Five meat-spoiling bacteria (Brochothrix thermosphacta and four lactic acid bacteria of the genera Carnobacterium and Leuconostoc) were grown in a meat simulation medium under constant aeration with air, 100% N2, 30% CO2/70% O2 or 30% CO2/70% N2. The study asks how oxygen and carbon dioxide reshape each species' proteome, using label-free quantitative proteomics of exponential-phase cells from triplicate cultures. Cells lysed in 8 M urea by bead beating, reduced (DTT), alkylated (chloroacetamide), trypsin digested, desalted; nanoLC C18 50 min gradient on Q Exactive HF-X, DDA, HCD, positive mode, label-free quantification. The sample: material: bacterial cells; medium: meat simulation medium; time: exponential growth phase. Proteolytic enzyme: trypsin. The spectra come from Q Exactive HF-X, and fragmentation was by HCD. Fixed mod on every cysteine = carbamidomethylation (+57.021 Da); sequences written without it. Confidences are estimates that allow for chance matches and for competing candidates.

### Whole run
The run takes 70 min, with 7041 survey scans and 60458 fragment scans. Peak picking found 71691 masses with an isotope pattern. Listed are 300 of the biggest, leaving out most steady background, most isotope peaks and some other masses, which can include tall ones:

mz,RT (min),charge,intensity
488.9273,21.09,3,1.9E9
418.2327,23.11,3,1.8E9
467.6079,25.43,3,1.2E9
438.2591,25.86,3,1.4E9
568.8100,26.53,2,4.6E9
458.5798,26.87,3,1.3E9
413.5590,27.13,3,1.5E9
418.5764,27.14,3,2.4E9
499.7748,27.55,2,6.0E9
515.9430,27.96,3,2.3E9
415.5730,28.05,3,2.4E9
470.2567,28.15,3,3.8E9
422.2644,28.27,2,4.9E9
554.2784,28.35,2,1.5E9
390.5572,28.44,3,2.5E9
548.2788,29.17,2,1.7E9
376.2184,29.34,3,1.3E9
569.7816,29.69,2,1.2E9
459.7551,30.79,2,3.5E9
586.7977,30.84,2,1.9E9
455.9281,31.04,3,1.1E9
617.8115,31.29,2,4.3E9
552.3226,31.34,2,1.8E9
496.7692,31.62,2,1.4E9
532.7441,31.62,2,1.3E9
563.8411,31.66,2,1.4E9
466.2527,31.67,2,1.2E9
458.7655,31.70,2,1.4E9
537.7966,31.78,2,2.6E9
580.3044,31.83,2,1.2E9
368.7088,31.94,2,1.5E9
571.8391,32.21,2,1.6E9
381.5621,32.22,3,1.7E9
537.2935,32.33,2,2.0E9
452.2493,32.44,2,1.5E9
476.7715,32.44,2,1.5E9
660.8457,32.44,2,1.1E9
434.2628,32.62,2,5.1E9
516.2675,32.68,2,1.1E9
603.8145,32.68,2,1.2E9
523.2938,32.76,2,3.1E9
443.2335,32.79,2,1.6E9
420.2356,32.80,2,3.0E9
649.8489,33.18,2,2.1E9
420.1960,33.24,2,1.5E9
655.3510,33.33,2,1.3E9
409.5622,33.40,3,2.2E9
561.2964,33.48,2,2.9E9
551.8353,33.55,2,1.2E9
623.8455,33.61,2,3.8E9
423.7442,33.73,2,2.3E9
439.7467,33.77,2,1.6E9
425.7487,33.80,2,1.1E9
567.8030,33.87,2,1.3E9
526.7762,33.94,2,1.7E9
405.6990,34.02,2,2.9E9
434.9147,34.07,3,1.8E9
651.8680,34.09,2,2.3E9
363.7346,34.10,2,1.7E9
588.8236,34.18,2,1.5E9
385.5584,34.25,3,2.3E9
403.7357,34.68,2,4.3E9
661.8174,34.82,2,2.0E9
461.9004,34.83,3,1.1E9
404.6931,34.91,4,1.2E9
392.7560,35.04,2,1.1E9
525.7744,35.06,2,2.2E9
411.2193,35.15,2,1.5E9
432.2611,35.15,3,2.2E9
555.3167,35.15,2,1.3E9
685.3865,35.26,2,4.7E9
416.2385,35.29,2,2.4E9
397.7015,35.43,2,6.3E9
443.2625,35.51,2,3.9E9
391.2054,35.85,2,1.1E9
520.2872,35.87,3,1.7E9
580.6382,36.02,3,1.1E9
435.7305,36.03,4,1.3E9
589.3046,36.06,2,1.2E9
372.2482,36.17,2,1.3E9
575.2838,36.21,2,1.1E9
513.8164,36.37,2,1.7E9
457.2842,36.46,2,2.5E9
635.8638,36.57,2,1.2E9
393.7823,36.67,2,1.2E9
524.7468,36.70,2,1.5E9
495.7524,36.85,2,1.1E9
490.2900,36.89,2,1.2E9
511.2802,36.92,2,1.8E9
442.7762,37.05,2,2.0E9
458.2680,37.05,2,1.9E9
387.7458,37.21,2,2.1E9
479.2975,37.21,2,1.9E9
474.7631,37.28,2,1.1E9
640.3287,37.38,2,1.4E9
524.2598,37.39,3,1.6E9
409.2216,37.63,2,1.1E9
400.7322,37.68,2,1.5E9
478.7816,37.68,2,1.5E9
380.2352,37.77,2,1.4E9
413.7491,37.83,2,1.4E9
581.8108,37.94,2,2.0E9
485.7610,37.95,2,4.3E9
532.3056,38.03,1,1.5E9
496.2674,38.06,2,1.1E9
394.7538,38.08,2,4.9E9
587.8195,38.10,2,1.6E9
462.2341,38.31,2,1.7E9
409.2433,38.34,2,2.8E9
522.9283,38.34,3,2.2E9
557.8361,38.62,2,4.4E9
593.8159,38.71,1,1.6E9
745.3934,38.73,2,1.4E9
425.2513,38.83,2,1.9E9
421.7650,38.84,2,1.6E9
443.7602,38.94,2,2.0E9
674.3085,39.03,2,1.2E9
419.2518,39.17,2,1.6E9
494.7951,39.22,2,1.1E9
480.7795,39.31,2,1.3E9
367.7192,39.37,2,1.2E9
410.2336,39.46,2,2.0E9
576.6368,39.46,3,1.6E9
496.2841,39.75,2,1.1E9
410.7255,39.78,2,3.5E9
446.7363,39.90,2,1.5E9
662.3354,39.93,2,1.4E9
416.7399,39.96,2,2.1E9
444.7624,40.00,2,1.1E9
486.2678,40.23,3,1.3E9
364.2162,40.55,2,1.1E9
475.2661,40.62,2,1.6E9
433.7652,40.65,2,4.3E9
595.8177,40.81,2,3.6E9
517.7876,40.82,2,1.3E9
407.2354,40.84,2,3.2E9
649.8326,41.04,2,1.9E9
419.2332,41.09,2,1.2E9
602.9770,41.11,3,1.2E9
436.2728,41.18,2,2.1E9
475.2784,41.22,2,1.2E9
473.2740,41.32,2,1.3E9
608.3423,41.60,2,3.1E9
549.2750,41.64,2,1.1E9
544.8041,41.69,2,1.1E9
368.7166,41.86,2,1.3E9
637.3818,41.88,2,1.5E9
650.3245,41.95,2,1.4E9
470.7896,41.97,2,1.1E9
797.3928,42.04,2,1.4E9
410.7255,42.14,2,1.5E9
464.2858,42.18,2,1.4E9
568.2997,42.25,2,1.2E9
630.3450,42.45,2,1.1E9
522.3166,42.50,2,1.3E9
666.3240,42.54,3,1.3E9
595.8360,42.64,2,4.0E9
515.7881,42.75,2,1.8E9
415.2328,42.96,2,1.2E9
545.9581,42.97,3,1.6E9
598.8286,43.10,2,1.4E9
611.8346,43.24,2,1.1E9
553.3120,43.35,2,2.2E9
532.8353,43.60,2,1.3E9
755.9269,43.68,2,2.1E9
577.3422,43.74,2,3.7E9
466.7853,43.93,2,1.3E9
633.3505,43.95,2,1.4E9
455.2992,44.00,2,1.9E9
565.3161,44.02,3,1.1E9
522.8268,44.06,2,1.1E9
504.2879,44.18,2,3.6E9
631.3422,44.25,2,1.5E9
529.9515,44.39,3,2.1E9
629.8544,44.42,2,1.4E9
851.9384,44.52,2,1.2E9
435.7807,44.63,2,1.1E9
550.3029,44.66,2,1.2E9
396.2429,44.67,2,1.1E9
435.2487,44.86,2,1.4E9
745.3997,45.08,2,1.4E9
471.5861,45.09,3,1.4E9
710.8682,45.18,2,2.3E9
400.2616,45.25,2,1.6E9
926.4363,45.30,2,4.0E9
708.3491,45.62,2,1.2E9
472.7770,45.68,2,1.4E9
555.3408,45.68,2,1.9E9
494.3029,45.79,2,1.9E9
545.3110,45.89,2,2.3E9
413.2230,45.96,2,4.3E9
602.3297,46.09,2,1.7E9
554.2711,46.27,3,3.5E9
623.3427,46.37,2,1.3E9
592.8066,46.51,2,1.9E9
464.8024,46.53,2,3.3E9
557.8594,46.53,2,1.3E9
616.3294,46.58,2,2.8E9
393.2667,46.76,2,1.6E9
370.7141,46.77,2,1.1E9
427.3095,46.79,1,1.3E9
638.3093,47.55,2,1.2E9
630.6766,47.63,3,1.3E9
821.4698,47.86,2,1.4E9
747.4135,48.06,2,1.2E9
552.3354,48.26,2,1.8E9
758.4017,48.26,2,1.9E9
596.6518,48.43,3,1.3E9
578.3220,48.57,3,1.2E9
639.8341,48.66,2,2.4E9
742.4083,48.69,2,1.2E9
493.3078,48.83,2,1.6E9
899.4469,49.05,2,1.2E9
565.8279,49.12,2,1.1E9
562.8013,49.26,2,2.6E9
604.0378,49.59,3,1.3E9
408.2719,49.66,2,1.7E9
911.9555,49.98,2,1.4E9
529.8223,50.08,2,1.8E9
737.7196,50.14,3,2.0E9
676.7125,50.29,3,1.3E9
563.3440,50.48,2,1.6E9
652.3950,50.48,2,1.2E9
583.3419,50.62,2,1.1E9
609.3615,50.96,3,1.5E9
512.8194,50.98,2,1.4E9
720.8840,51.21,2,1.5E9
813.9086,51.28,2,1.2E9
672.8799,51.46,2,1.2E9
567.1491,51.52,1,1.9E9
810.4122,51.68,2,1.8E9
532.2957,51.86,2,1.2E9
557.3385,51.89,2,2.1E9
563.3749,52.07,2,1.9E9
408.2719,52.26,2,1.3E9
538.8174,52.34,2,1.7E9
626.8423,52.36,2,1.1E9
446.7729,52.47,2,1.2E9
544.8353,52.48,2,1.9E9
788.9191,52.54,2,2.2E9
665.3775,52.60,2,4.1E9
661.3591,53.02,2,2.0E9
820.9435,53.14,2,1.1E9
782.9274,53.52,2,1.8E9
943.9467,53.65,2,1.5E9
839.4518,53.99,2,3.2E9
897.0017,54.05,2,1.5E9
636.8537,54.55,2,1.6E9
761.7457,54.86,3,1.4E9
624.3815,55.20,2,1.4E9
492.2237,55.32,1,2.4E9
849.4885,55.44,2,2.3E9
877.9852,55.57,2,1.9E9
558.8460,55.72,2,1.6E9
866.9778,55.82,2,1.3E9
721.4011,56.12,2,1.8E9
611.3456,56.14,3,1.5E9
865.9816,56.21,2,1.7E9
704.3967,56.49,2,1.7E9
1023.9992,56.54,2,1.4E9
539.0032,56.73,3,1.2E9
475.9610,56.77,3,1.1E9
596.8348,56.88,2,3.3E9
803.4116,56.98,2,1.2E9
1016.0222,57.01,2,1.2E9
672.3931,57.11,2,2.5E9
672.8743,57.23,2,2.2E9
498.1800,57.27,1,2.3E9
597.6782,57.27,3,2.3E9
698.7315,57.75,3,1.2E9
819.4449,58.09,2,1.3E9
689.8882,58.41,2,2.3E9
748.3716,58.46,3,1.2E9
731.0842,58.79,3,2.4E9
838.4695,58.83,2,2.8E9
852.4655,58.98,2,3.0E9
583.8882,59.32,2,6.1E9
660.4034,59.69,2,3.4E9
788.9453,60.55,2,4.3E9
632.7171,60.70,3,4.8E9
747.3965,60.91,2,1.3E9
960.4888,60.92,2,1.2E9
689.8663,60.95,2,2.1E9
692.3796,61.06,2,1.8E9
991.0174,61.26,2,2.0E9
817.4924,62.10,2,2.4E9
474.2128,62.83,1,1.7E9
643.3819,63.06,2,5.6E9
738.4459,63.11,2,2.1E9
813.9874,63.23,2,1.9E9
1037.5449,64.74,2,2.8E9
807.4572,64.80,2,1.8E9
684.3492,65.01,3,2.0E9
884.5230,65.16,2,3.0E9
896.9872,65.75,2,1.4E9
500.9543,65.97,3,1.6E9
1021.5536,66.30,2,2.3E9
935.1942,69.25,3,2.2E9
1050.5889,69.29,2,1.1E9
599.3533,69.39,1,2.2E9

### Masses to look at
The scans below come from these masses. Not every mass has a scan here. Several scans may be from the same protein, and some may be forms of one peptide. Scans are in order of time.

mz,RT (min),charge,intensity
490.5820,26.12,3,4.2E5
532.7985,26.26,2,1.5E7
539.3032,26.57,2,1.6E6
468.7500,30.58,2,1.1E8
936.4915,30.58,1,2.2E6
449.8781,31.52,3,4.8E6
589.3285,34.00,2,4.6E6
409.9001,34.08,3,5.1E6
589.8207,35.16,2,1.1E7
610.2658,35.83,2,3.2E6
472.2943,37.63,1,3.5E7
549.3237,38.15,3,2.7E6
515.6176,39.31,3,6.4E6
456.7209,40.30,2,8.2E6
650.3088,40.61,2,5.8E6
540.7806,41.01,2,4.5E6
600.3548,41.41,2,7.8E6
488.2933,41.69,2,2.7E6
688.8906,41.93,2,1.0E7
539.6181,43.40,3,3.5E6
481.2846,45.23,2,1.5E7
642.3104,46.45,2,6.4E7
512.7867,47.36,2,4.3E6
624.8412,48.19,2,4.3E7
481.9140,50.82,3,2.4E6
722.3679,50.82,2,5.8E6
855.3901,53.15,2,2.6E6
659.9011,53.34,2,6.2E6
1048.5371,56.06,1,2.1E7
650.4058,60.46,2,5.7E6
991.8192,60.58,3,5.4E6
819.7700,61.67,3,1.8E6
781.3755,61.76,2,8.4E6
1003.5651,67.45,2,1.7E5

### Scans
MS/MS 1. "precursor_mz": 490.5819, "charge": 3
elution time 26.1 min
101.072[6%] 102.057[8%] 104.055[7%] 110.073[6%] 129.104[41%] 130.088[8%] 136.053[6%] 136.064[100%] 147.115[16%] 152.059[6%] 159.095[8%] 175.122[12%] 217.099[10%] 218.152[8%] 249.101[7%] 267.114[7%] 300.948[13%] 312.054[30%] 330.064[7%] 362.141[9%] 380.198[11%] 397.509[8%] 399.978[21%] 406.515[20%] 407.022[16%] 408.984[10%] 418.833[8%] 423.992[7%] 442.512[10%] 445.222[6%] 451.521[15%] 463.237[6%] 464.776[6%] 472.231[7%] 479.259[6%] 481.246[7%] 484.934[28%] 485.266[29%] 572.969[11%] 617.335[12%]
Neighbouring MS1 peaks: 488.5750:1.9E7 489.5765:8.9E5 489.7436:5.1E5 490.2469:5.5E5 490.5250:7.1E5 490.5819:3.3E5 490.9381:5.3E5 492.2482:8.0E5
Interpretation: unknown

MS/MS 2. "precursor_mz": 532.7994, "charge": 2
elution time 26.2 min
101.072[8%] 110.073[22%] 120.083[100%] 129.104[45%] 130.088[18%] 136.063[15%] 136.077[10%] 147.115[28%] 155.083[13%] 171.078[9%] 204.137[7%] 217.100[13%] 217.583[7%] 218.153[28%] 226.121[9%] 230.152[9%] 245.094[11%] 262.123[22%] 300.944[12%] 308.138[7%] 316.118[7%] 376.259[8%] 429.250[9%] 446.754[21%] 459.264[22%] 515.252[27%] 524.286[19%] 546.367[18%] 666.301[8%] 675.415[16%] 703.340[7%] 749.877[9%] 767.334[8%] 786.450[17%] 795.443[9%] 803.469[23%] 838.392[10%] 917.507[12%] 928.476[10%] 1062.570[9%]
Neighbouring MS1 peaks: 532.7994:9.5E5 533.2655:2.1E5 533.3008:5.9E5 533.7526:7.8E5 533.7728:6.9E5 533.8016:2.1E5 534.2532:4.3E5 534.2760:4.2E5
Interpretation: FNQEGLTKK, 99%
Protein: DUF1129 domain-containing protein (BTBSAS_60091, A0A1D2JYV6)
Assigned peaks: 101.072 (imm. Q), 120.083 (imm. F), 129.104 (y1-H2O+), 130.088 (y1-NH3+), 147.115 (y1+), 230.152 (internal TK), 245.094 (b2-NH3+), 262.123 (b2+), 376.259 (y3+), 459.264 (y8++), 524.286 (p-NH3++), 546.367 (y5+), 675.415 (y6+), 786.450 (y7-NH3+), 803.469 (y7+), 917.507 (y8+)

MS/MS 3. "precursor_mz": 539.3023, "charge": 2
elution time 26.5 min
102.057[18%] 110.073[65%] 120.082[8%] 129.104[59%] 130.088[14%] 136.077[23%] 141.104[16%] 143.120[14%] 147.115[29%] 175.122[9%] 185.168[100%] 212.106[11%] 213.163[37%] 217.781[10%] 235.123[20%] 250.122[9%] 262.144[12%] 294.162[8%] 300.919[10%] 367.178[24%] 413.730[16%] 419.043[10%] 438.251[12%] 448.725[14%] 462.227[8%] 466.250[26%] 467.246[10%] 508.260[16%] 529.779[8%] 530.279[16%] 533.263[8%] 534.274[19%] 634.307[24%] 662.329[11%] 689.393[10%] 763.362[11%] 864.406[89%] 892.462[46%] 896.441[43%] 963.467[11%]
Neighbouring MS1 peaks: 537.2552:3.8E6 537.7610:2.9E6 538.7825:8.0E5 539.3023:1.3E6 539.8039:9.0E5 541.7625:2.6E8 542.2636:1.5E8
Interpretation: unknown

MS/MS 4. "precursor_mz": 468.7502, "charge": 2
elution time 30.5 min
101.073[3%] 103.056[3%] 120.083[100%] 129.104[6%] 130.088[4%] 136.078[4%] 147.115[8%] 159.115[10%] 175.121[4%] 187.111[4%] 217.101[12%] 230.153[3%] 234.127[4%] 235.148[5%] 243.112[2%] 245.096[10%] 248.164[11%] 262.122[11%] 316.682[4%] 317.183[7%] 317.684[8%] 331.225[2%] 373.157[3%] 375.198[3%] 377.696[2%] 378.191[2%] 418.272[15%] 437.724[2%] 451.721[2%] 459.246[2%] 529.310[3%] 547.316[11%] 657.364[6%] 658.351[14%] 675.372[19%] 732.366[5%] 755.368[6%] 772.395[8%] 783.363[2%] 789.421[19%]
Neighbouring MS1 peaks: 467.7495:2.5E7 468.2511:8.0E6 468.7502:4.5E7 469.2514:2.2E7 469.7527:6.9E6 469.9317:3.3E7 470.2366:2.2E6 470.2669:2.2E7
Relative to scan 2, this peptide measures about 128.10 Da lighter. Shared peaks include scan 2's b2+ and y1+. Shifted by that mass: scan 2's y3+ to 248.164 (y2+ here), y5+ to 418.272 (y4+ here), y6+ to 547.316 (y5+ here), y7+ to 675.372 (y6+ here), y8+ to 789.421 (y7+ here).
Interpretation: FNQEGLTK, 99%
Protein: DUF1129 domain-containing protein (BTBSAS_60091, A0A1D2JYV6)
Assigned peaks: 101.073 (imm. Q), 120.083 (imm. F), 129.104 (y1-H2O+), 130.088 (y1-NH3+), 147.115 (y1+), 230.153 (y2-H2O+), 234.127 (a2+), 243.112 (internal NQ), 245.096 (b2-NH3+), 248.164 (y2+), 262.122 (b2+), 373.157 (b3-NH3+), 418.272 (y4+), 529.310 (y5-H2O+), 547.316 (y5+), 657.364 (y6-H2O+), 658.351 (y6-NH3+), 675.372 (y6+), 772.395 (y7-NH3+), 789.421 (y7+)

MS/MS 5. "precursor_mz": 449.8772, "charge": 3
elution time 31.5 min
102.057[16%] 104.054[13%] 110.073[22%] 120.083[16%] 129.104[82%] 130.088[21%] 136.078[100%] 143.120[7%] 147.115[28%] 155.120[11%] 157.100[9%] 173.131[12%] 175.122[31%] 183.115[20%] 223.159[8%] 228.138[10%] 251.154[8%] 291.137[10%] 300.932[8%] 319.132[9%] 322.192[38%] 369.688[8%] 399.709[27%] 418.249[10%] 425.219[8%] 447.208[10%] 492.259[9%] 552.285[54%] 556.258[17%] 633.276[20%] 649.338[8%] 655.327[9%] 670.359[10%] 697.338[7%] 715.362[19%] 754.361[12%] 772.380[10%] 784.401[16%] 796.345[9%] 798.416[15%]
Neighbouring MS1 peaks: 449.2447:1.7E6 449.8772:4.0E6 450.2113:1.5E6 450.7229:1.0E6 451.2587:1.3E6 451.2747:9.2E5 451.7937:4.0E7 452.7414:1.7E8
Interpretation: KTGCEGYTEFR, 99%
Protein: MurR/RpiR family transcriptional regulator (BTBSAS_20054, A0A1D2K6E9)
Assigned peaks: 102.057 (imm. E), 120.083 (imm. F), 136.078 (imm. Y), 175.122 (y1+), 322.192 (y2+), 447.208 (b4+), 552.285 (y4+), 633.276 (b6+), 697.338 (y5-H2O+), 754.361 (y6-H2O+), 772.380 (y6+), 796.345 (b7+)

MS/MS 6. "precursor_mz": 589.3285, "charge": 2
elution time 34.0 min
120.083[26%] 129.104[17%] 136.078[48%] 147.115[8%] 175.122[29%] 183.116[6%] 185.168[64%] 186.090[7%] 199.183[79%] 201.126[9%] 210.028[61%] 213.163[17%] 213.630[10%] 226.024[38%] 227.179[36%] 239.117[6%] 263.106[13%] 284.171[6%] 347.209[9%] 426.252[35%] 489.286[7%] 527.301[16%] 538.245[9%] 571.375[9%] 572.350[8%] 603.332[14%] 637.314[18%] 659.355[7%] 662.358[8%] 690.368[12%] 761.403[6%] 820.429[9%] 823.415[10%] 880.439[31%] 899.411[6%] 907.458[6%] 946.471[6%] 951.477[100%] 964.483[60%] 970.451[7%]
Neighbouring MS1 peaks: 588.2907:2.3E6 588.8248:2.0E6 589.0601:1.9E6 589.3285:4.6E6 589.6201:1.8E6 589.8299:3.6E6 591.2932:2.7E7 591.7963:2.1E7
Interpretation: IIAGGYNGSVAR, 99%
Protein: ComE operon protein 2 (BTBSAS_110022, A0A291KHQ2)
Assigned peaks: 136.078 (imm. Y), 175.122 (y1+), 186.090 (internal AGG), 199.183 (a2+), 227.179 (b2+), 489.286 (y5+), 603.332 (y6+), 823.415 (y8+), 880.439 (y9+), 951.477 (y10+)
Likely interfering peptide: VIGSGTSLDTAR (2+), giving 213.163 (b2+), 347.209 (y3+), 662.358 (y6+), 820.429 (y8+), 907.458 (y9+), 964.483 (y10+)

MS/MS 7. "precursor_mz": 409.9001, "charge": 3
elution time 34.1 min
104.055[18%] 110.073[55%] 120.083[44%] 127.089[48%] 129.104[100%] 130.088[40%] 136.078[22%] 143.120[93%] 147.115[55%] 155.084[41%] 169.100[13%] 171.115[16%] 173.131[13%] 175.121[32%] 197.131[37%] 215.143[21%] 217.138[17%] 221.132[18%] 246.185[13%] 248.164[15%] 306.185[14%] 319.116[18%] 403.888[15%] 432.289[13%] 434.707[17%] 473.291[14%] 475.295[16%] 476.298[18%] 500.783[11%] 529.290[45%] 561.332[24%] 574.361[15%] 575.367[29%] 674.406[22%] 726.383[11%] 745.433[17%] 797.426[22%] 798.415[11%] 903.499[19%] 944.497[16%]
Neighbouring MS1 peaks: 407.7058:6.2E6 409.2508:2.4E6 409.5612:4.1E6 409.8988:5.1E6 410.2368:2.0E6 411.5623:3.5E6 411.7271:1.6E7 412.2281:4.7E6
Interpretation: GIGPSAAEKLER, 90%
Protein: ATP-dependent DNA helicase RecG (recG, A0A2X0SE01)
Assigned peaks: 143.120 (a2+), 171.115 (b2+), 175.121 (y1+), 500.783 (y9++), 529.290 (y10++), 745.433 (y6+), 903.499 (y8+)

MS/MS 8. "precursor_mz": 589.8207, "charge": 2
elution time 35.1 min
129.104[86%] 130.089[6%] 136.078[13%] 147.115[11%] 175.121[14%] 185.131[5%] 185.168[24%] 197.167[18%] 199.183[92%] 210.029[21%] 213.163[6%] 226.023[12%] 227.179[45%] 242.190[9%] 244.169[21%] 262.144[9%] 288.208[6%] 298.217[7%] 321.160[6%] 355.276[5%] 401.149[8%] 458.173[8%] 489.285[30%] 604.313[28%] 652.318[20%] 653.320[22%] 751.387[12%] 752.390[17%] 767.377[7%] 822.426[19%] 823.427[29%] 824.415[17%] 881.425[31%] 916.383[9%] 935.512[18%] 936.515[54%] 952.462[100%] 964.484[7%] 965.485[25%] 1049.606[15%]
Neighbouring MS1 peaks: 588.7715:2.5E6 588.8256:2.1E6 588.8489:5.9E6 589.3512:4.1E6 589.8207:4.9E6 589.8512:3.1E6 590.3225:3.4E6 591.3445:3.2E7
Relative to scan 6, this peptide measures about 0.98 Da heavier. The peaks in common include that scan's b2+, y1+ and y5+. Shifted by that mass: that scan's y6+ to 604.313, y9+ to 881.425, y10+ to 952.462.
Interpretation: IIAGGYN(+0.98)GSVAR, 99%
Protein: ComE operon protein 2 (BTBSAS_110022, A0A291KHQ2)
Assigned peaks: 136.078 (imm. Y), 175.121 (y1+), 185.131 (internal IA), 199.183 (a2+), 227.179 (b2+), 298.217 (b3+), 489.285 (y5+), 604.313 (y6+), 767.377 (y7+), 881.425 (y9+), 952.462 (y10+)

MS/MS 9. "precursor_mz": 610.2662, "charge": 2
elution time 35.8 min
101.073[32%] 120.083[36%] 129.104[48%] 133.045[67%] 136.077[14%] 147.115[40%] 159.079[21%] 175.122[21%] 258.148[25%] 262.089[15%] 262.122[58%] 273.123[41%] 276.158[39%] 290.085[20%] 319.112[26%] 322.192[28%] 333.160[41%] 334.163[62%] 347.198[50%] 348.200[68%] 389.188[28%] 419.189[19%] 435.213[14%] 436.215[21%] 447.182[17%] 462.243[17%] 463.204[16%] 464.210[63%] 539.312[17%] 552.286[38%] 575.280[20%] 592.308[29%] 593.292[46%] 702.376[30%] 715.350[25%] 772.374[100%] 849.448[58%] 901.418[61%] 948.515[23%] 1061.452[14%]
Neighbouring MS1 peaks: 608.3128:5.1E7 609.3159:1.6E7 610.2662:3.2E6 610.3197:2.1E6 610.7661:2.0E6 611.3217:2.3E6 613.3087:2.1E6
Against scan 5, the neutral mass is about 128.09 Da lighter. Shared peaks include that scan's y1+, y2+, y4+ and y6+. Moved by the same mass: that scan's b4+ to 319.112 (b3+ here).
Interpretation: TGCEGYTEFR, 99%
Protein: MurR/RpiR family transcriptional regulator (BTBSAS_20054, A0A1D2K6E9)
Assigned peaks: 120.083 (imm. F), 133.045 (imm. C(cam)), 136.077 (imm. Y), 159.079 (b2+), 175.122 (y1+), 319.112 (b3+), 322.192 (y2+), 552.286 (y4+), 715.350 (y5+), 772.374 (y6+), 901.418 (y7+), 1061.452 (y8+)
Likely interfering peptide: SGQVFYLHNR (2+), giving 273.123 (b3+), 539.312 (y4+), 702.376 (y5+), 849.448 (y6+), 948.515 (y7+)

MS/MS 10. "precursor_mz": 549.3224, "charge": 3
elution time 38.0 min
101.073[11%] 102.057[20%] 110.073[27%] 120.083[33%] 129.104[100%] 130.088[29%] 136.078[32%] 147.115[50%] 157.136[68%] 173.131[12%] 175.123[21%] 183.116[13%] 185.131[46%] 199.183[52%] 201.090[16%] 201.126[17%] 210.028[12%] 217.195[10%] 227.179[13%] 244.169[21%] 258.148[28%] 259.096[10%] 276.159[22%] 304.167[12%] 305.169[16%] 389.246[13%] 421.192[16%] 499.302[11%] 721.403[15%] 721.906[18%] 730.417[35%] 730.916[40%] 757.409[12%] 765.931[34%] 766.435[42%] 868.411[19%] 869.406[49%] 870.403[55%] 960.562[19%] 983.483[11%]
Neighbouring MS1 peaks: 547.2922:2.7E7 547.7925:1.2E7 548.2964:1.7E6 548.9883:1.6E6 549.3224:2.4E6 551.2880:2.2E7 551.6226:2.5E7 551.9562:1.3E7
Interpretation: LAEELKNSELKIEK via the M+2 peak, 90%
Protein: Ribosome maturation factor RimM (rimM, A0A1D2JXD1)
Assigned peaks: 102.057 (imm. E), 129.104 (y1-H2O+), 130.088 (y1-NH3+), 147.115 (y1+), 157.136 (a2+), 185.131 (b2+), 258.148 (y2-H2O+), 276.159 (y2+), 389.246 (y3+), 721.403 (y12-H2O++), 721.906 (y12-NH3++), 730.417 (y12++), 730.916 (y12++ isotope), 765.931 (y13++), 766.435 (y13++ isotope)

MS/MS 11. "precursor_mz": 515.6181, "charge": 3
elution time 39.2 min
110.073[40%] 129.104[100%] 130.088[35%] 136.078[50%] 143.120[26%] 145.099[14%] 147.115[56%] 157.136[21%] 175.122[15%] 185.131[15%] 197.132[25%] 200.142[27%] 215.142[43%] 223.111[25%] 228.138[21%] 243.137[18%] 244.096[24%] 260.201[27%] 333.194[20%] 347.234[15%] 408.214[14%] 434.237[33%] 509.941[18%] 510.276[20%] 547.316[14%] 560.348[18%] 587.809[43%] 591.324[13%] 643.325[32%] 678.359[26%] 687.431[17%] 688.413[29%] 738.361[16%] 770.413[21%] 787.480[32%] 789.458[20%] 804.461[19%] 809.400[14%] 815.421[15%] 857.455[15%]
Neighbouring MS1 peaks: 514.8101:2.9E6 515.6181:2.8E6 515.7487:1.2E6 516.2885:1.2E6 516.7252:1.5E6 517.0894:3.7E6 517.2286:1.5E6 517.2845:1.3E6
Interpretation: KLEPVYHMTEGLK, 99%
Protein: ATP-dependent DNA helicase RecG (recG, A0A2X0SE01)
Assigned peaks: 110.073 (imm. H), 129.104 (y1-H2O+), 130.088 (y1-NH3+), 136.078 (imm. Y), 147.115 (y1+), 260.201 (y2+), 408.214 (y7++), 509.941 (p-NH3+++), 510.276 (p-NH3+++ isotope), 547.316 (y5+), 587.809 (y10++), 643.325 (b11++), 678.359 (y6+), 815.421 (y7+)

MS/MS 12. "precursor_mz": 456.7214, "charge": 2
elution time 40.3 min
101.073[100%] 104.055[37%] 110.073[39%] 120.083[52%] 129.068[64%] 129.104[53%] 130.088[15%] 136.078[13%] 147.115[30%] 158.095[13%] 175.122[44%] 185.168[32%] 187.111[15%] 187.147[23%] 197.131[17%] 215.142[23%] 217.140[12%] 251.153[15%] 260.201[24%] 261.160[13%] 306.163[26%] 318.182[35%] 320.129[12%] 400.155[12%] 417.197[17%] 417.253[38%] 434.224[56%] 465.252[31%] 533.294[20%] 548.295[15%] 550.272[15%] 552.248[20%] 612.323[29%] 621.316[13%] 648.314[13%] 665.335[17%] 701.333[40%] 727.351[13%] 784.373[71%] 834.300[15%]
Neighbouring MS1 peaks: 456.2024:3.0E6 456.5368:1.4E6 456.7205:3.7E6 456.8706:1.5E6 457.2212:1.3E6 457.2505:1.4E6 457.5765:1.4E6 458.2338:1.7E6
Interpretation: GAGDFFGNK, 99%
Protein: ATP-dependent DNA helicase RecG (recG, A0A2X0SE01)
Assigned peaks: 101.073 (a2+), 120.083 (imm. F), 129.068 (b2+), 129.104 (y1-H2O+), 130.088 (y1-NH3+), 147.115 (y1+), 158.095 (a3+), 261.160 (y2+), 318.182 (y3+), 320.129 (internal GDF), 465.252 (y4+), 612.323 (y5+), 727.351 (y6+), 784.373 (y7+)

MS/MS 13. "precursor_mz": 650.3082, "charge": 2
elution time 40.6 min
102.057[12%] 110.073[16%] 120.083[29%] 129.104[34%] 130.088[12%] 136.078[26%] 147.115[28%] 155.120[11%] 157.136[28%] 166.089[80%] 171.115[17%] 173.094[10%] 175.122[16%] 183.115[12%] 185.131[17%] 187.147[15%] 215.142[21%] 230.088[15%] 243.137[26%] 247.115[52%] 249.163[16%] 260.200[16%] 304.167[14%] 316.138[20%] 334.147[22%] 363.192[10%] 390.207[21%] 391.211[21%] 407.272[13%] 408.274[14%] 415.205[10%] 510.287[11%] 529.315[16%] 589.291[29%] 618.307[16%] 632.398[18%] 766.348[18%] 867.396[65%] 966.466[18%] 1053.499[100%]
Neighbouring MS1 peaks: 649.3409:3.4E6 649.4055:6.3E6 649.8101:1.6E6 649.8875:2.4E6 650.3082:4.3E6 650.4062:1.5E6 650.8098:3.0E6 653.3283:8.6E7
Interpretation: VM(+15.99)SVTDFAEER, 99%
Protein: Ribosome maturation factor RimM (rimM, A0A1D2JXD1)
Assigned peaks: 102.057 (imm. E), 120.083 (imm. F), 175.122 (y1+), 183.115 (b2-CH4SO+), 247.115 (b2+), 304.167 (y2+), 316.138 (b3-H2O+), 334.147 (b3+), 415.205 (b4-H2O+), 618.307 (p-CH4SO++), 766.348 (y6+), 867.396 (b8+), 966.466 (y8+), 1053.499 (y9+)

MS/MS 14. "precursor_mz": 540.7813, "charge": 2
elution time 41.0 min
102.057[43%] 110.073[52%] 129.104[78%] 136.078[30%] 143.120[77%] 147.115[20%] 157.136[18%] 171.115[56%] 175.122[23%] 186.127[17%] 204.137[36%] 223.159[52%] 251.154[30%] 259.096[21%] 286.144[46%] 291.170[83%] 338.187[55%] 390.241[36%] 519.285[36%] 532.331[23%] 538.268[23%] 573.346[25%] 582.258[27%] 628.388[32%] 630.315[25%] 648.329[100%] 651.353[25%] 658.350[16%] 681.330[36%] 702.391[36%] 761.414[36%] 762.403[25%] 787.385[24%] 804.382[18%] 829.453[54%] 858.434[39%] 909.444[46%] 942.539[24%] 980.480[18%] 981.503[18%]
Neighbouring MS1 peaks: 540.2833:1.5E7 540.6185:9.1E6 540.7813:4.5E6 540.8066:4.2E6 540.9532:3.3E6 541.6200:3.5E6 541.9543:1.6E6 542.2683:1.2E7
Interpretation: VADLVEDYR via the M+1 peak, 99%
Protein: ATP-dependent DNA helicase RecG (recG, A0A2X0SE01)
Assigned peaks: 102.057 (imm. E), 136.078 (imm. Y), 143.120 (a2+), 171.115 (b2+), 175.122 (y1+), 286.144 (b3+), 338.187 (y2+), 582.258 (y4+), 681.330 (y5+), 909.444 (y7+), 980.480 (y8+)

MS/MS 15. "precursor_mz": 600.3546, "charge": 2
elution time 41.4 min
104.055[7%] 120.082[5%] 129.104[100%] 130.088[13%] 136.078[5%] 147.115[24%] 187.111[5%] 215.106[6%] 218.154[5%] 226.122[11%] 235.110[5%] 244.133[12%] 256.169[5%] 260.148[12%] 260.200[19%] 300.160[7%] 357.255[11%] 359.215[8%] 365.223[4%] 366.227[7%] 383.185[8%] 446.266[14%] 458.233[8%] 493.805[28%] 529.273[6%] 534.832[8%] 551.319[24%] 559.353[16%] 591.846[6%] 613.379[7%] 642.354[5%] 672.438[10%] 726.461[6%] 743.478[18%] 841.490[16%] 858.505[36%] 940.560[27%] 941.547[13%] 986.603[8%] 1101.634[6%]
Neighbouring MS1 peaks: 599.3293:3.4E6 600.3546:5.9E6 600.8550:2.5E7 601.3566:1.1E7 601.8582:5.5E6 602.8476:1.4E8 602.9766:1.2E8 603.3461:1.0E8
Interpretation: MKVDLANAPIK, 99%
Protein: ATP-dependent DNA helicase RecG (recG, A0A2X0SE01)
Assigned peaks: 104.055 (imm. M), 129.104 (y1-H2O+), 130.088 (y1-NH3+), 147.115 (y1+), 260.148 (b2+), 260.200 (y2+), 300.160 (internal DLA), 357.255 (y3+), 359.215 (b3+), 534.832 (y10++), 591.846 (p-NH3++), 613.379 (y6+), 726.461 (y7+), 841.490 (y8+), 940.560 (y9+)
Likely interfering peptide: VDKDAIIGEIK (2+), giving 215.106 (b2+), 446.266 (y4+), 458.233 (b4+), 529.273 (b5+), 559.353 (y5+), 642.354 (b6+), 672.438 (y6+), 743.478 (y7+), 858.505 (y8+), 986.603 (y9+), 1101.634 (y10+)

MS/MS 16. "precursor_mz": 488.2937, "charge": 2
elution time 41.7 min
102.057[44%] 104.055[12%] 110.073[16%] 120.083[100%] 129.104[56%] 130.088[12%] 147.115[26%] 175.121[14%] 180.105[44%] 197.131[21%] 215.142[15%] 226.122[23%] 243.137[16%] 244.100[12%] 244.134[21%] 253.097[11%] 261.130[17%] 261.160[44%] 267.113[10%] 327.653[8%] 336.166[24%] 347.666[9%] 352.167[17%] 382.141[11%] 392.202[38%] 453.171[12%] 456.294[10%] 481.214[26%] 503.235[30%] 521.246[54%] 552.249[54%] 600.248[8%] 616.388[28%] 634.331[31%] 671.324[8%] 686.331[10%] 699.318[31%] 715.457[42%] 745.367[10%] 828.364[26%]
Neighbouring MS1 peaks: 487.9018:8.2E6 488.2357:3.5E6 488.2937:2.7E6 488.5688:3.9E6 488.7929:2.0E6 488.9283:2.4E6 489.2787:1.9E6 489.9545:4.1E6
Interpretation: LM(+15.99)VGATIVR, 90%
Protein: ComE operon protein 2 (BTBSAS_110022, A0A291KHQ2)
Assigned peaks: 104.055 (imm. M), 175.121 (y1+), 261.130 (b2+), 616.388 (y6+), 715.457 (y7+)

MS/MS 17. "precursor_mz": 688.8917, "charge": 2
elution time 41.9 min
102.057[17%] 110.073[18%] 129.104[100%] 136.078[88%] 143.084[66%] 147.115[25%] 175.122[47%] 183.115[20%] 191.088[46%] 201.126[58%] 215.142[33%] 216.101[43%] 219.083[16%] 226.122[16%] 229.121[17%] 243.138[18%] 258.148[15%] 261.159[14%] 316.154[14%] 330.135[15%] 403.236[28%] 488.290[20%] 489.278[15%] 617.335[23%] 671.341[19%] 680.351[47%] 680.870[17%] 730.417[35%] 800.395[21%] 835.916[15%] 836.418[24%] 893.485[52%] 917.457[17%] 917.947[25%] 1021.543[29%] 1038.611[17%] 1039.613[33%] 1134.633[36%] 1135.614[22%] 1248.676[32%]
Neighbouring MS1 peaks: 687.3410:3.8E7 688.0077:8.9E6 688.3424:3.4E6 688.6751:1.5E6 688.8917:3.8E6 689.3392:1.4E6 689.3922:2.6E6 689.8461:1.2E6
Interpretation: KNLQYIVDVER, 99%
Protein: DUF1129 domain-containing protein (BTBSAS_60091, A0A1D2JYV6)
Assigned peaks: 102.057 (imm. E), 136.078 (imm. Y), 175.122 (y1+), 226.122 (b2-NH3+), 403.236 (y3+), 617.335 (y5+), 730.417 (y6+), 893.485 (y7+), 1021.543 (y8+), 1134.633 (y9+), 1248.676 (y10+)

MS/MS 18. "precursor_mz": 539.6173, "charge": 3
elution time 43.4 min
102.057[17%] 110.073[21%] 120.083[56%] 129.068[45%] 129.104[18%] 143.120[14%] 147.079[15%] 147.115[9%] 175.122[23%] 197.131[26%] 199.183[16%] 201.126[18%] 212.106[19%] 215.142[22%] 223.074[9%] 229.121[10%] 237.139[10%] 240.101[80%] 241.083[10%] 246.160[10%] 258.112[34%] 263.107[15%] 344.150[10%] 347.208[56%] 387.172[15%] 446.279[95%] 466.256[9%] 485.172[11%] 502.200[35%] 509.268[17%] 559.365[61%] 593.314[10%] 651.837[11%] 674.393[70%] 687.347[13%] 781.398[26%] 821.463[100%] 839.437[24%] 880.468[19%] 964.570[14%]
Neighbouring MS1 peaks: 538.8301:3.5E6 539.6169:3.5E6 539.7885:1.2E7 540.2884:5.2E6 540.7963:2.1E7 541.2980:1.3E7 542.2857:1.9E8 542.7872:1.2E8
Interpretation: ELADAVHVSTSTVMR via the M+1 peak, 98%
Protein: MurR/RpiR family transcriptional regulator (BTBSAS_20054, A0A1D2K6E9)
Assigned peaks: 102.057 (a1+), 110.073 (imm. H), 175.122 (y1+), 215.142 (a2+), 509.268 (y9++), 593.314 (y5+), 651.837 (y12++), 781.398 (y7+), 880.468 (y8+)

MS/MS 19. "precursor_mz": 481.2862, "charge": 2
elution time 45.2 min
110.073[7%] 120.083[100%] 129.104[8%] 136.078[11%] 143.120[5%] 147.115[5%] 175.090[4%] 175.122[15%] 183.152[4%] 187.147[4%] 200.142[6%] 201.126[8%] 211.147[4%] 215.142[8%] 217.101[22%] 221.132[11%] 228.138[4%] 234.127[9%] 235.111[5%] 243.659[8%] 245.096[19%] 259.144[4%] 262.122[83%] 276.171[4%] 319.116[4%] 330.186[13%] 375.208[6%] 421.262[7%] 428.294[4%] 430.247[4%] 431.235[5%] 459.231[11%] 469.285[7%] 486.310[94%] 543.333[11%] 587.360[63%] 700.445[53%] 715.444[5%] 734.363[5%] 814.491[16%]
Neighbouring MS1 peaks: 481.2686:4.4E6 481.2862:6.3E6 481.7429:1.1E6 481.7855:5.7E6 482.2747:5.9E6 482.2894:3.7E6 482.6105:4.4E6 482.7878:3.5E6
Interpretation: FNITPITR, 99%
Protein: DUF1129 domain-containing protein (BTBSAS_60091, A0A1D2JYV6)
Assigned peaks: 120.083 (imm. F), 175.122 (y1+), 183.152 (internal PI-CO), 187.147 (internal IT-CO), 200.142 (internal NI-CO), 211.147 (internal PI), 215.142 (internal IT), 228.138 (internal NI), 234.127 (a2+), 243.659 (y4++), 245.096 (b2-NH3+), 259.144 (y2-NH3+), 262.122 (b2+), 276.171 (y2+), 375.208 (b3+), 459.231 (b4-NH3+), 469.285 (y4-NH3+), 486.310 (y4+), 587.360 (y5+), 700.445 (y6+), 814.491 (y7+)

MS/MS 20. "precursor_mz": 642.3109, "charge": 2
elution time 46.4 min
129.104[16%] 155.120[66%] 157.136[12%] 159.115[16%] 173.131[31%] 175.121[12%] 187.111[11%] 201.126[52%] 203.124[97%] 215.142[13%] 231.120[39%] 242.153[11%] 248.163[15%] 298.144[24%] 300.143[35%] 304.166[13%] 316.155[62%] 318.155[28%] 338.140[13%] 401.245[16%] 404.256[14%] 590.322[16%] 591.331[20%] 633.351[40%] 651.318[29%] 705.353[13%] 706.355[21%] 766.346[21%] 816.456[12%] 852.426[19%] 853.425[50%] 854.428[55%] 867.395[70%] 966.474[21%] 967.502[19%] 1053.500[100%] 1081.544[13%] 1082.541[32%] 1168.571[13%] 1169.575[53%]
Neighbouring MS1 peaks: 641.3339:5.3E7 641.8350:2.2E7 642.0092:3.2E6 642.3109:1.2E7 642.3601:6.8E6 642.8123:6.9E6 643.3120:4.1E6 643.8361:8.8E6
Against scan 13, this peptide measures about 15.99 Da lighter. The peaks in common include that scan's y1+, y2+, y6+, y8+ and y9+. Moved by the same mass: scan 13's b2+ to 231.120, b3+ to 318.155.
Interpretation: VMSVTDFAEER, 99%
Protein: Ribosome maturation factor RimM (rimM, A0A1D2JXD1)
Assigned peaks: 175.121 (y1+), 203.124 (a2+), 231.120 (b2+), 300.143 (b3-H2O+), 304.166 (y2+), 318.155 (b3+), 651.318 (y5+), 766.346 (y6+), 867.395 (y7+), 966.474 (y8+), 1053.500 (y9+)
Likely interfering peptide: ISDIFDGEGVTK (2+), giving 201.126 (b2+), 248.163 (y2+), 316.155 (b3+), 404.256 (y4+), 590.322 (y6+), 705.353 (y7+), 852.426 (y8+)

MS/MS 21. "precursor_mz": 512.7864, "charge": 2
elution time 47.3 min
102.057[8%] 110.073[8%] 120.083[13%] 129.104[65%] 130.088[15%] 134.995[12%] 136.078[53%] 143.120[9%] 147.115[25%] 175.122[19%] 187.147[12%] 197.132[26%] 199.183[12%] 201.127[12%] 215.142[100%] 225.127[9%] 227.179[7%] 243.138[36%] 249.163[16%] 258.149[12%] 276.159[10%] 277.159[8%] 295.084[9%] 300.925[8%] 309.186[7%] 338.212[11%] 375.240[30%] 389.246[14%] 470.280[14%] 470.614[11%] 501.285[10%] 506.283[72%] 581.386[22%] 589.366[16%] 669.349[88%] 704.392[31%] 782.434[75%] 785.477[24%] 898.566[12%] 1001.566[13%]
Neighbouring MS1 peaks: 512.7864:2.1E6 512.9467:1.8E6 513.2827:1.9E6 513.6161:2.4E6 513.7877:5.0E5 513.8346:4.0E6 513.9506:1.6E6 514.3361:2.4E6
Interpretation: EILYMTVR, 99%
Protein: MurR/RpiR family transcriptional regulator (BTBSAS_20054, A0A1D2K6E9)
Assigned peaks: 102.057 (a1+), 136.078 (imm. Y), 175.122 (y1+), 199.183 (internal IL-CO), 201.127 (internal TV), 215.142 (a2+), 225.127 (b2-H2O+), 227.179 (internal IL), 243.138 (b2+), 249.163 (internal LY-CO), 277.159 (internal LY), 338.212 (b3-H2O+), 375.240 (y3+), 506.283 (y4+), 669.349 (y5+), 782.434 (y6+)
Likely interfering peptide: M(+15.99)M(+15.99)IKPSIDSLLEK (3+), giving 147.115 (y1+), 276.159 (y2+), 295.084 (b2+), 389.246 (y3+), 589.366 (y5+), 704.392 (y6+), 1001.566 (y9+)

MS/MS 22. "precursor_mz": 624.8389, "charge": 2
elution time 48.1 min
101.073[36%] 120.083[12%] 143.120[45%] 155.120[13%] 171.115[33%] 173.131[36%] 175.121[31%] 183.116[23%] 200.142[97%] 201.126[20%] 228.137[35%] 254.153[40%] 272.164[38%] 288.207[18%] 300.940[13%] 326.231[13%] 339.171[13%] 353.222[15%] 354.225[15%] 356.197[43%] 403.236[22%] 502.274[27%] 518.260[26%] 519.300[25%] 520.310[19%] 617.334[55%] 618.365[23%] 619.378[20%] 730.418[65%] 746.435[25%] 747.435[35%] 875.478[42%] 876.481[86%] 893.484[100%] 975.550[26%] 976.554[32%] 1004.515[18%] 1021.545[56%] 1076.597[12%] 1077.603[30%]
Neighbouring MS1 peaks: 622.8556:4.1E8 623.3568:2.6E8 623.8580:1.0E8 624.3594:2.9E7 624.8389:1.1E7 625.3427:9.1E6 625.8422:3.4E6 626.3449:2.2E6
Against scan 17, the neutral mass is about 128.11 Da lighter. The peaks in common include scan 17's y1+, y3+, y5+, y6+, y7+ and y8+.
Interpretation: NLQYIVDVER, 90%
Protein: DUF1129 domain-containing protein (BTBSAS_60091, A0A1D2JYV6)
Assigned peaks: 101.073 (imm. Q), 175.121 (y1+), 200.142 (a2+), 228.137 (b2+), 339.171 (b3-NH3+), 356.197 (b3+), 403.236 (y3+), 502.274 (y8-H2O++), 518.260 (y4+), 617.334 (y5+), 730.418 (y6+), 875.478 (y7-H2O+), 893.484 (y7+), 1004.515 (y8-NH3+), 1021.545 (y8+)

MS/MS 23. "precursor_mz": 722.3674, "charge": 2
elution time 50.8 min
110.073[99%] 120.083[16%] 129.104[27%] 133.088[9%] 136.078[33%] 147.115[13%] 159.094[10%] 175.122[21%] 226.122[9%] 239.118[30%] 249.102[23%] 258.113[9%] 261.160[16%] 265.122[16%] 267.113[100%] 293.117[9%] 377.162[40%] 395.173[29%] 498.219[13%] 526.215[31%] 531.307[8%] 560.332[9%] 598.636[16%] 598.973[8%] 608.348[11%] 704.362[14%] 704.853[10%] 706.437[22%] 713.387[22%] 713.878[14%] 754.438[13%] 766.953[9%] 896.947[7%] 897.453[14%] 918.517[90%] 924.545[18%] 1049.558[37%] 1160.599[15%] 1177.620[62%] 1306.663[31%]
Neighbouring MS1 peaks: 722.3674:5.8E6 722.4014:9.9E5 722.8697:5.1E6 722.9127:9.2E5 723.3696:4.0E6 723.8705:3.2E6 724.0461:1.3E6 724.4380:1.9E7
Interpretation: HEQMPDVLAFTR, 99%
Protein: ATP-dependent DNA helicase RecG (recG, A0A2X0SE01)
Assigned peaks: 110.073 (imm. H), 120.083 (imm. F), 175.122 (y1+), 239.118 (a2+), 249.102 (b2-H2O+), 258.113 (internal EQ), 267.113 (b2+), 377.162 (b3-H2O+), 395.173 (b3+), 498.219 (a4+), 526.215 (b4+), 706.437 (y6+), 918.517 (y8+), 1049.558 (y9+), 1160.599 (y10-NH3+), 1177.620 (y10+), 1306.663 (y11+)

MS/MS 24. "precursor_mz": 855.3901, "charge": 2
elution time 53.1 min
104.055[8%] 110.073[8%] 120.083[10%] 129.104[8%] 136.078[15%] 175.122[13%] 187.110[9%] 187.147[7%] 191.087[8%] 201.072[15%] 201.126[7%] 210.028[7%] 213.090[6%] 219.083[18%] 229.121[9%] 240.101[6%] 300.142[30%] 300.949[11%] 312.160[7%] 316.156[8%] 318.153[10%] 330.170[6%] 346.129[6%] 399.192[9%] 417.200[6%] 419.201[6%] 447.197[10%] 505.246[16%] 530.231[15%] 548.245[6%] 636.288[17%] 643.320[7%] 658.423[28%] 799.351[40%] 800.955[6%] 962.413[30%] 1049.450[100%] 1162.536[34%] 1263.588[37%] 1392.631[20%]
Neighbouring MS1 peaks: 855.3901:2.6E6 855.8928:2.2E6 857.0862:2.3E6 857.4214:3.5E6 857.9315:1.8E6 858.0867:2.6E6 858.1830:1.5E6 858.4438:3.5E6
Interpretation: MSVETISYYMSNER, 99%
Protein: MurR/RpiR family transcriptional regulator (BTBSAS_20054, A0A1D2K6E9)
Assigned peaks: 104.055 (imm. M), 136.078 (imm. Y), 175.122 (y1+), 187.110 (internal SV), 191.087 (a2+), 201.072 (b2-H2O+), 201.126 (internal IS), 219.083 (b2+), 229.121 (internal VE), 300.142 (b3-H2O+), 312.160 (internal VET-H2O), 316.156 (internal SVE), 318.153 (b3+), 330.170 (internal VET), 419.201 (a4+), 447.197 (b4+), 505.246 (y4+), 530.231 (b5-H2O+), 548.245 (b5+), 636.288 (y5+), 643.320 (b6-H2O+), 799.351 (y6+), 962.413 (y7+), 1049.450 (y8+), 1162.536 (y9+), 1263.588 (y10+), 1392.631 (y11+)

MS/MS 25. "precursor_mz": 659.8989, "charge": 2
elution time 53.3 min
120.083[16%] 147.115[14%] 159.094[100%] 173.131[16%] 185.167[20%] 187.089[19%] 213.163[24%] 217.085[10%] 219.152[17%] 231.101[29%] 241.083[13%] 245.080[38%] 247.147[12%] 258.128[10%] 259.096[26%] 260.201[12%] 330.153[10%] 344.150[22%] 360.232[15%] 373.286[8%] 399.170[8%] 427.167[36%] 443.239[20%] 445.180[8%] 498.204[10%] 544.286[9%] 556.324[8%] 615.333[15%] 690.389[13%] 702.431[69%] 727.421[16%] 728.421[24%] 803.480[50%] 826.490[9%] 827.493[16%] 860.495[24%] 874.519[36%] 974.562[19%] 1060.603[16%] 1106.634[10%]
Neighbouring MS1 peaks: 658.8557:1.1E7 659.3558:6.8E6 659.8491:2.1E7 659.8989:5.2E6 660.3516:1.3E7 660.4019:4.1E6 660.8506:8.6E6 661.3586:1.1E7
Interpretation: IVFVGIGTSGAIGK, 90%
Protein: MurR/RpiR family transcriptional regulator (BTBSAS_20054, A0A1D2K6E9)
Assigned peaks: 120.083 (imm. F), 147.115 (y1+), 185.167 (a2+), 213.163 (b2+), 360.232 (b3+), 690.389 (y8+), 803.480 (y9+), 860.495 (y10+), 874.519 (b9+), 1106.634 (y12+)
Likely interfering peptide: EEWATPTMIIK (2+), giving 259.096 (b2+), 260.201 (y2+), 373.286 (y3+), 445.180 (b3+), 702.431 (y6+), 1060.603 (y9+)

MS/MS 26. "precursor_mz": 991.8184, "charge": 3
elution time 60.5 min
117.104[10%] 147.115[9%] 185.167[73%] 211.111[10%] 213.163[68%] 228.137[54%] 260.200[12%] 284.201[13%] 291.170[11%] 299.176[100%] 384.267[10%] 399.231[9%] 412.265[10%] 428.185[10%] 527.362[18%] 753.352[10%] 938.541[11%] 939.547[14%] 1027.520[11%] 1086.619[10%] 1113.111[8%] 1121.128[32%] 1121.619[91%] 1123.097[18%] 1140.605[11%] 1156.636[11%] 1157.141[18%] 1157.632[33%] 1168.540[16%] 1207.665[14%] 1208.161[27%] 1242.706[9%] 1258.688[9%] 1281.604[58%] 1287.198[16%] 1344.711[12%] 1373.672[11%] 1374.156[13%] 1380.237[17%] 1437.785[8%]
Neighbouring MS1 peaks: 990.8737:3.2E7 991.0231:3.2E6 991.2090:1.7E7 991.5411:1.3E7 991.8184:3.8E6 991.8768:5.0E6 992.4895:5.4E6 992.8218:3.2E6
Interpretation: VQALPEGEYYYHEILGCVVFAEDGSK, 90%
Protein: Ribosome maturation factor RimM (rimM, A0A1D2JXD1)
Assigned peaks: 147.115 (y1+), 211.111 (b2-NH3+), 228.137 (b2+), 284.201 (internal ILG), 291.170 (y3+), 299.176 (b3+), 384.267 (a4+), 412.265 (b4+), 753.352 (y7+), 1168.540 (y11+), 1281.604 (y22++)

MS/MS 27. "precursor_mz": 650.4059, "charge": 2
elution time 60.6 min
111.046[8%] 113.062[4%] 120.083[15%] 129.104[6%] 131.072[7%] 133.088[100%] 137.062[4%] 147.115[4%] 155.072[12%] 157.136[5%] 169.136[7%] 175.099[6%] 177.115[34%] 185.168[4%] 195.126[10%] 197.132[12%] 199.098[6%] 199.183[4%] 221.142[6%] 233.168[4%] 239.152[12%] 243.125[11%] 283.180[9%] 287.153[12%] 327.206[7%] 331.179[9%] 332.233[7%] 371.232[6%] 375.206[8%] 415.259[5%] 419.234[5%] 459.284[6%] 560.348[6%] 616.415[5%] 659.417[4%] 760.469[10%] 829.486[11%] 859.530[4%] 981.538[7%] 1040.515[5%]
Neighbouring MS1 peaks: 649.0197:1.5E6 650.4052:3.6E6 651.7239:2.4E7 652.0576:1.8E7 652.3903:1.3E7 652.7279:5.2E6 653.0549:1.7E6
Interpretation: unidentified

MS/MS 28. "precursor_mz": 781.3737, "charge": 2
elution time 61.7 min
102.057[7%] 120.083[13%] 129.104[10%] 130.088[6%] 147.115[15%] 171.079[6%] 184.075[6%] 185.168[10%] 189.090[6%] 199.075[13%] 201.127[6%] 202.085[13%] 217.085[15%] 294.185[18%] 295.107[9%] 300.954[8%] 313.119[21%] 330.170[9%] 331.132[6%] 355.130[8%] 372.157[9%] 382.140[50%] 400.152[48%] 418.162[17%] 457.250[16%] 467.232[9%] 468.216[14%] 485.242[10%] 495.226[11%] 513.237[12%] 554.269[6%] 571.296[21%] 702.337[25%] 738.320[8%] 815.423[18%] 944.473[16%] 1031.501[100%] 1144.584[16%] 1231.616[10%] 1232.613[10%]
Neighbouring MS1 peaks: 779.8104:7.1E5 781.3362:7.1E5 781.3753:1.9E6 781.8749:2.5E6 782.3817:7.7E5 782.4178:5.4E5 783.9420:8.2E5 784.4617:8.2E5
Interpretation: ESNSISEIMNYFK, 99%
Protein: MurR/RpiR family transcriptional regulator (BTBSAS_20054, A0A1D2K6E9)
Assigned peaks: 102.057 (a1+), 120.083 (imm. F), 129.104 (y1-H2O+), 130.088 (y1-NH3+), 147.115 (y1+), 184.075 (internal SN-H2O), 189.090 (a2+), 199.075 (b2-H2O+), 201.127 (internal SI), 202.085 (internal SN), 217.085 (b2+), 294.185 (y2+), 313.119 (b3-H2O+), 330.170 (internal ISE), 331.132 (b3+), 400.152 (b4-H2O+), 418.162 (b4+), 457.250 (y3+), 513.237 (b5-H2O+), 554.269 (y4-NH3+), 571.296 (y4+), 702.337 (y5+), 815.423 (y6+), 944.473 (y7+), 1031.501 (y8+), 1144.584 (y9+), 1231.616 (y10+), 1232.613 (y10+ isotope)

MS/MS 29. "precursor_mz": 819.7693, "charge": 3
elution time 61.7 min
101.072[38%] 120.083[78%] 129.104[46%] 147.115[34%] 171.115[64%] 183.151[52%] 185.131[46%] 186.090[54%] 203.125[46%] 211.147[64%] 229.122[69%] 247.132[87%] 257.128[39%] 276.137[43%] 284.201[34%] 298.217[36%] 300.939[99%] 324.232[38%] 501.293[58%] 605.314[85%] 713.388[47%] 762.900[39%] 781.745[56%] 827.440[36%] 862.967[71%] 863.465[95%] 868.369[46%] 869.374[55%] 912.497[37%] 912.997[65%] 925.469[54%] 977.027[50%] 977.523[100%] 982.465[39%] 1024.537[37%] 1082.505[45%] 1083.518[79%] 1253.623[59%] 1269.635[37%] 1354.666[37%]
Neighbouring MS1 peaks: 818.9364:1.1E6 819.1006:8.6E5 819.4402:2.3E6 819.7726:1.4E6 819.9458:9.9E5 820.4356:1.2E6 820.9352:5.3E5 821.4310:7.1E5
Interpretation: TKEYQALAAAVEHQLAVEAGQLD via the M+2 peak, 60%
Protein: ATP-dependent DNA helicase RecG (recG, A0A2X0SE01), if the peptide is right
Assigned peaks: 101.072 (imm. Q), 229.122 (y2-H2O+), 247.132 (y2+), 827.440 (b15++), 862.967 (b16++), 863.465 (b16++ isotope), 912.497 (b17++), 912.997 (b17++ isotope), 977.027 (b18++), 977.523 (b18++ isotope)

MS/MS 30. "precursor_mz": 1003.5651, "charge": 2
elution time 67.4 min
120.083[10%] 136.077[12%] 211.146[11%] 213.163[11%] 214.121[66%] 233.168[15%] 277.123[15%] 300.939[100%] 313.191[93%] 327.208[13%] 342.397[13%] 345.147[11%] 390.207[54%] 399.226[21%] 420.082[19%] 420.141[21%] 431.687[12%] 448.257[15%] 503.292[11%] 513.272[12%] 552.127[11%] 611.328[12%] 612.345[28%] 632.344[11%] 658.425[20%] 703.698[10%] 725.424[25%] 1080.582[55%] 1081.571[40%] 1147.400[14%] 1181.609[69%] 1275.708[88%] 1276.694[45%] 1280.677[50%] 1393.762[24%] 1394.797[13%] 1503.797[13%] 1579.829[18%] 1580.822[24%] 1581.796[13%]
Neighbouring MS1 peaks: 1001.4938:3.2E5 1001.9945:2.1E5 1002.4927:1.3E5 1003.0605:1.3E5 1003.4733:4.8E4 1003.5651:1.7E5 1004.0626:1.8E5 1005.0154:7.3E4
Interpretation: VNVIGEIVTPAMVAYFGPK via the M+1 peak, 90%
Protein: ATP-dependent DNA helicase RecG (recG, A0A2X0SE01)
Assigned peaks: 120.083 (imm. F), 136.077 (imm. Y), 214.121 (b2+), 313.191 (b3+), 399.226 (internal VIGE), 448.257 (y4+), 611.328 (y5+), 612.345 (b6+), 725.424 (b7+), 1080.582 (y10+), 1181.609 (y11+), 1280.677 (y12+), 1393.762 (y13+), 1394.797 (b14+), 1579.829 (y15+), 1580.822 (y15+ isotope)

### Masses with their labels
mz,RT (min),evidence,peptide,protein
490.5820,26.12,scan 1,no label,-
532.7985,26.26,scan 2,FNQEGLTKK,DUF1129 domain-containing protein (A0A1D2JYV6)
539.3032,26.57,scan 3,no label,-
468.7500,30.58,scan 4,FNQEGLTK,DUF1129 domain-containing protein (A0A1D2JYV6)
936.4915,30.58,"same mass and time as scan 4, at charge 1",FNQEGLTK,DUF1129 domain-containing protein (A0A1D2JYV6)
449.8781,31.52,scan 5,KTGCEGYTEFR,MurR/RpiR family transcriptional regulator (A0A1D2K6E9)
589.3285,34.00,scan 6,IIAGGYNGSVAR,ComE operon protein 2 (A0A291KHQ2)
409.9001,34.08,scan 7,GIGPSAAEKLER,recG
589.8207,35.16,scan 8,IIAGGYN(+0.98)GSVAR,ComE operon protein 2 (A0A291KHQ2)
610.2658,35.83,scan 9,TGCEGYTEFR,MurR/RpiR family transcriptional regulator (A0A1D2K6E9)
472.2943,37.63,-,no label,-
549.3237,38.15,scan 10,LAEELKNSELKIEK via the M+2 peak,rimM
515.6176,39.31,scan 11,KLEPVYHMTEGLK,recG
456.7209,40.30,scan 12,GAGDFFGNK,recG
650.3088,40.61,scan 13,VM(+15.99)SVTDFAEER,rimM
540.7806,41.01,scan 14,VADLVEDYR via the M+1 peak,recG
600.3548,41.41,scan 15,MKVDLANAPIK,recG
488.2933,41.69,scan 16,LM(+15.99)VGATIVR,ComE operon protein 2 (A0A291KHQ2)
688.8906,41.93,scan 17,KNLQYIVDVER,DUF1129 domain-containing protein (A0A1D2JYV6)
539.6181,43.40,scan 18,ELADAVHVSTSTVMR via the M+1 peak,MurR/RpiR family transcriptional regulator (A0A1D2K6E9)
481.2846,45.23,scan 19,FNITPITR,DUF1129 domain-containing protein (A0A1D2JYV6)
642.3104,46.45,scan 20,VMSVTDFAEER,rimM
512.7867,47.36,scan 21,EILYMTVR,MurR/RpiR family transcriptional regulator (A0A1D2K6E9)
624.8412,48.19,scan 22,NLQYIVDVER,DUF1129 domain-containing protein (A0A1D2JYV6)
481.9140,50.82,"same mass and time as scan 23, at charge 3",HEQMPDVLAFTR,recG
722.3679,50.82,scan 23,HEQMPDVLAFTR,recG
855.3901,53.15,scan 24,MSVETISYYMSNER,MurR/RpiR family transcriptional regulator (A0A1D2K6E9)
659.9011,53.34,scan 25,IVFVGIGTSGAIGK,MurR/RpiR family transcriptional regulator (A0A1D2K6E9)
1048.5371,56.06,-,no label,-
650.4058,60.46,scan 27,no label,-
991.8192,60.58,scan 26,VQALPEGEYYYHEILGCVVFAEDGSK,rimM
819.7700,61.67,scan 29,TKEYQALAAAVEHQLAVEAGQLD via the M+2 peak (uncertain),"recG, if the peptide is right"
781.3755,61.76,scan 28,ESNSISEIMNYFK,MurR/RpiR family transcriptional regulator (A0A1D2K6E9)
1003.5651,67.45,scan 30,VNVIGEIVTPAMVAYFGPK via the M+1 peak,recG

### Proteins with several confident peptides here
- Scans 2, 4, 17, 19 and 22: 5 peptides of DUF1129 domain-containing protein (BTBSAS_60091, A0A1D2JYV6). These scans cover residues 7-25 and 213-220 of its 221 residues.
- Scans 5, 9, 18, 21, 24, 25 and 28: 7 peptides of MurR/RpiR family transcriptional regulator (BTBSAS_20054, A0A1D2K6E9). These scans cover residues 27-49, 53-63, 79-91, 115-128 and 201-214 of its 241 residues.
- Scans 6, 8 and 16: 2 peptides of ComE operon protein 2 (BTBSAS_110022, A0A291KHQ2). These scans cover residues 26-34 and 38-49 of its 181 residues.
- Scans 7, 11, 12, 14, 15, 23 and 30: 7 peptides of ATP-dependent DNA helicase RecG (recG, A0A2X0SE01). These scans cover residues 1-11, 15-26, 60-78, 145-157, 454-465, 619-627 and 636-644 of its 686 residues. Scan 29 may belong here too.
- Scans 10, 13, 20 and 26: 3 peptides of Ribosome maturation factor RimM (rimM, A0A1D2JXD1). These scans cover residues 22-32, 76-89 and 92-117 of its 172 residues.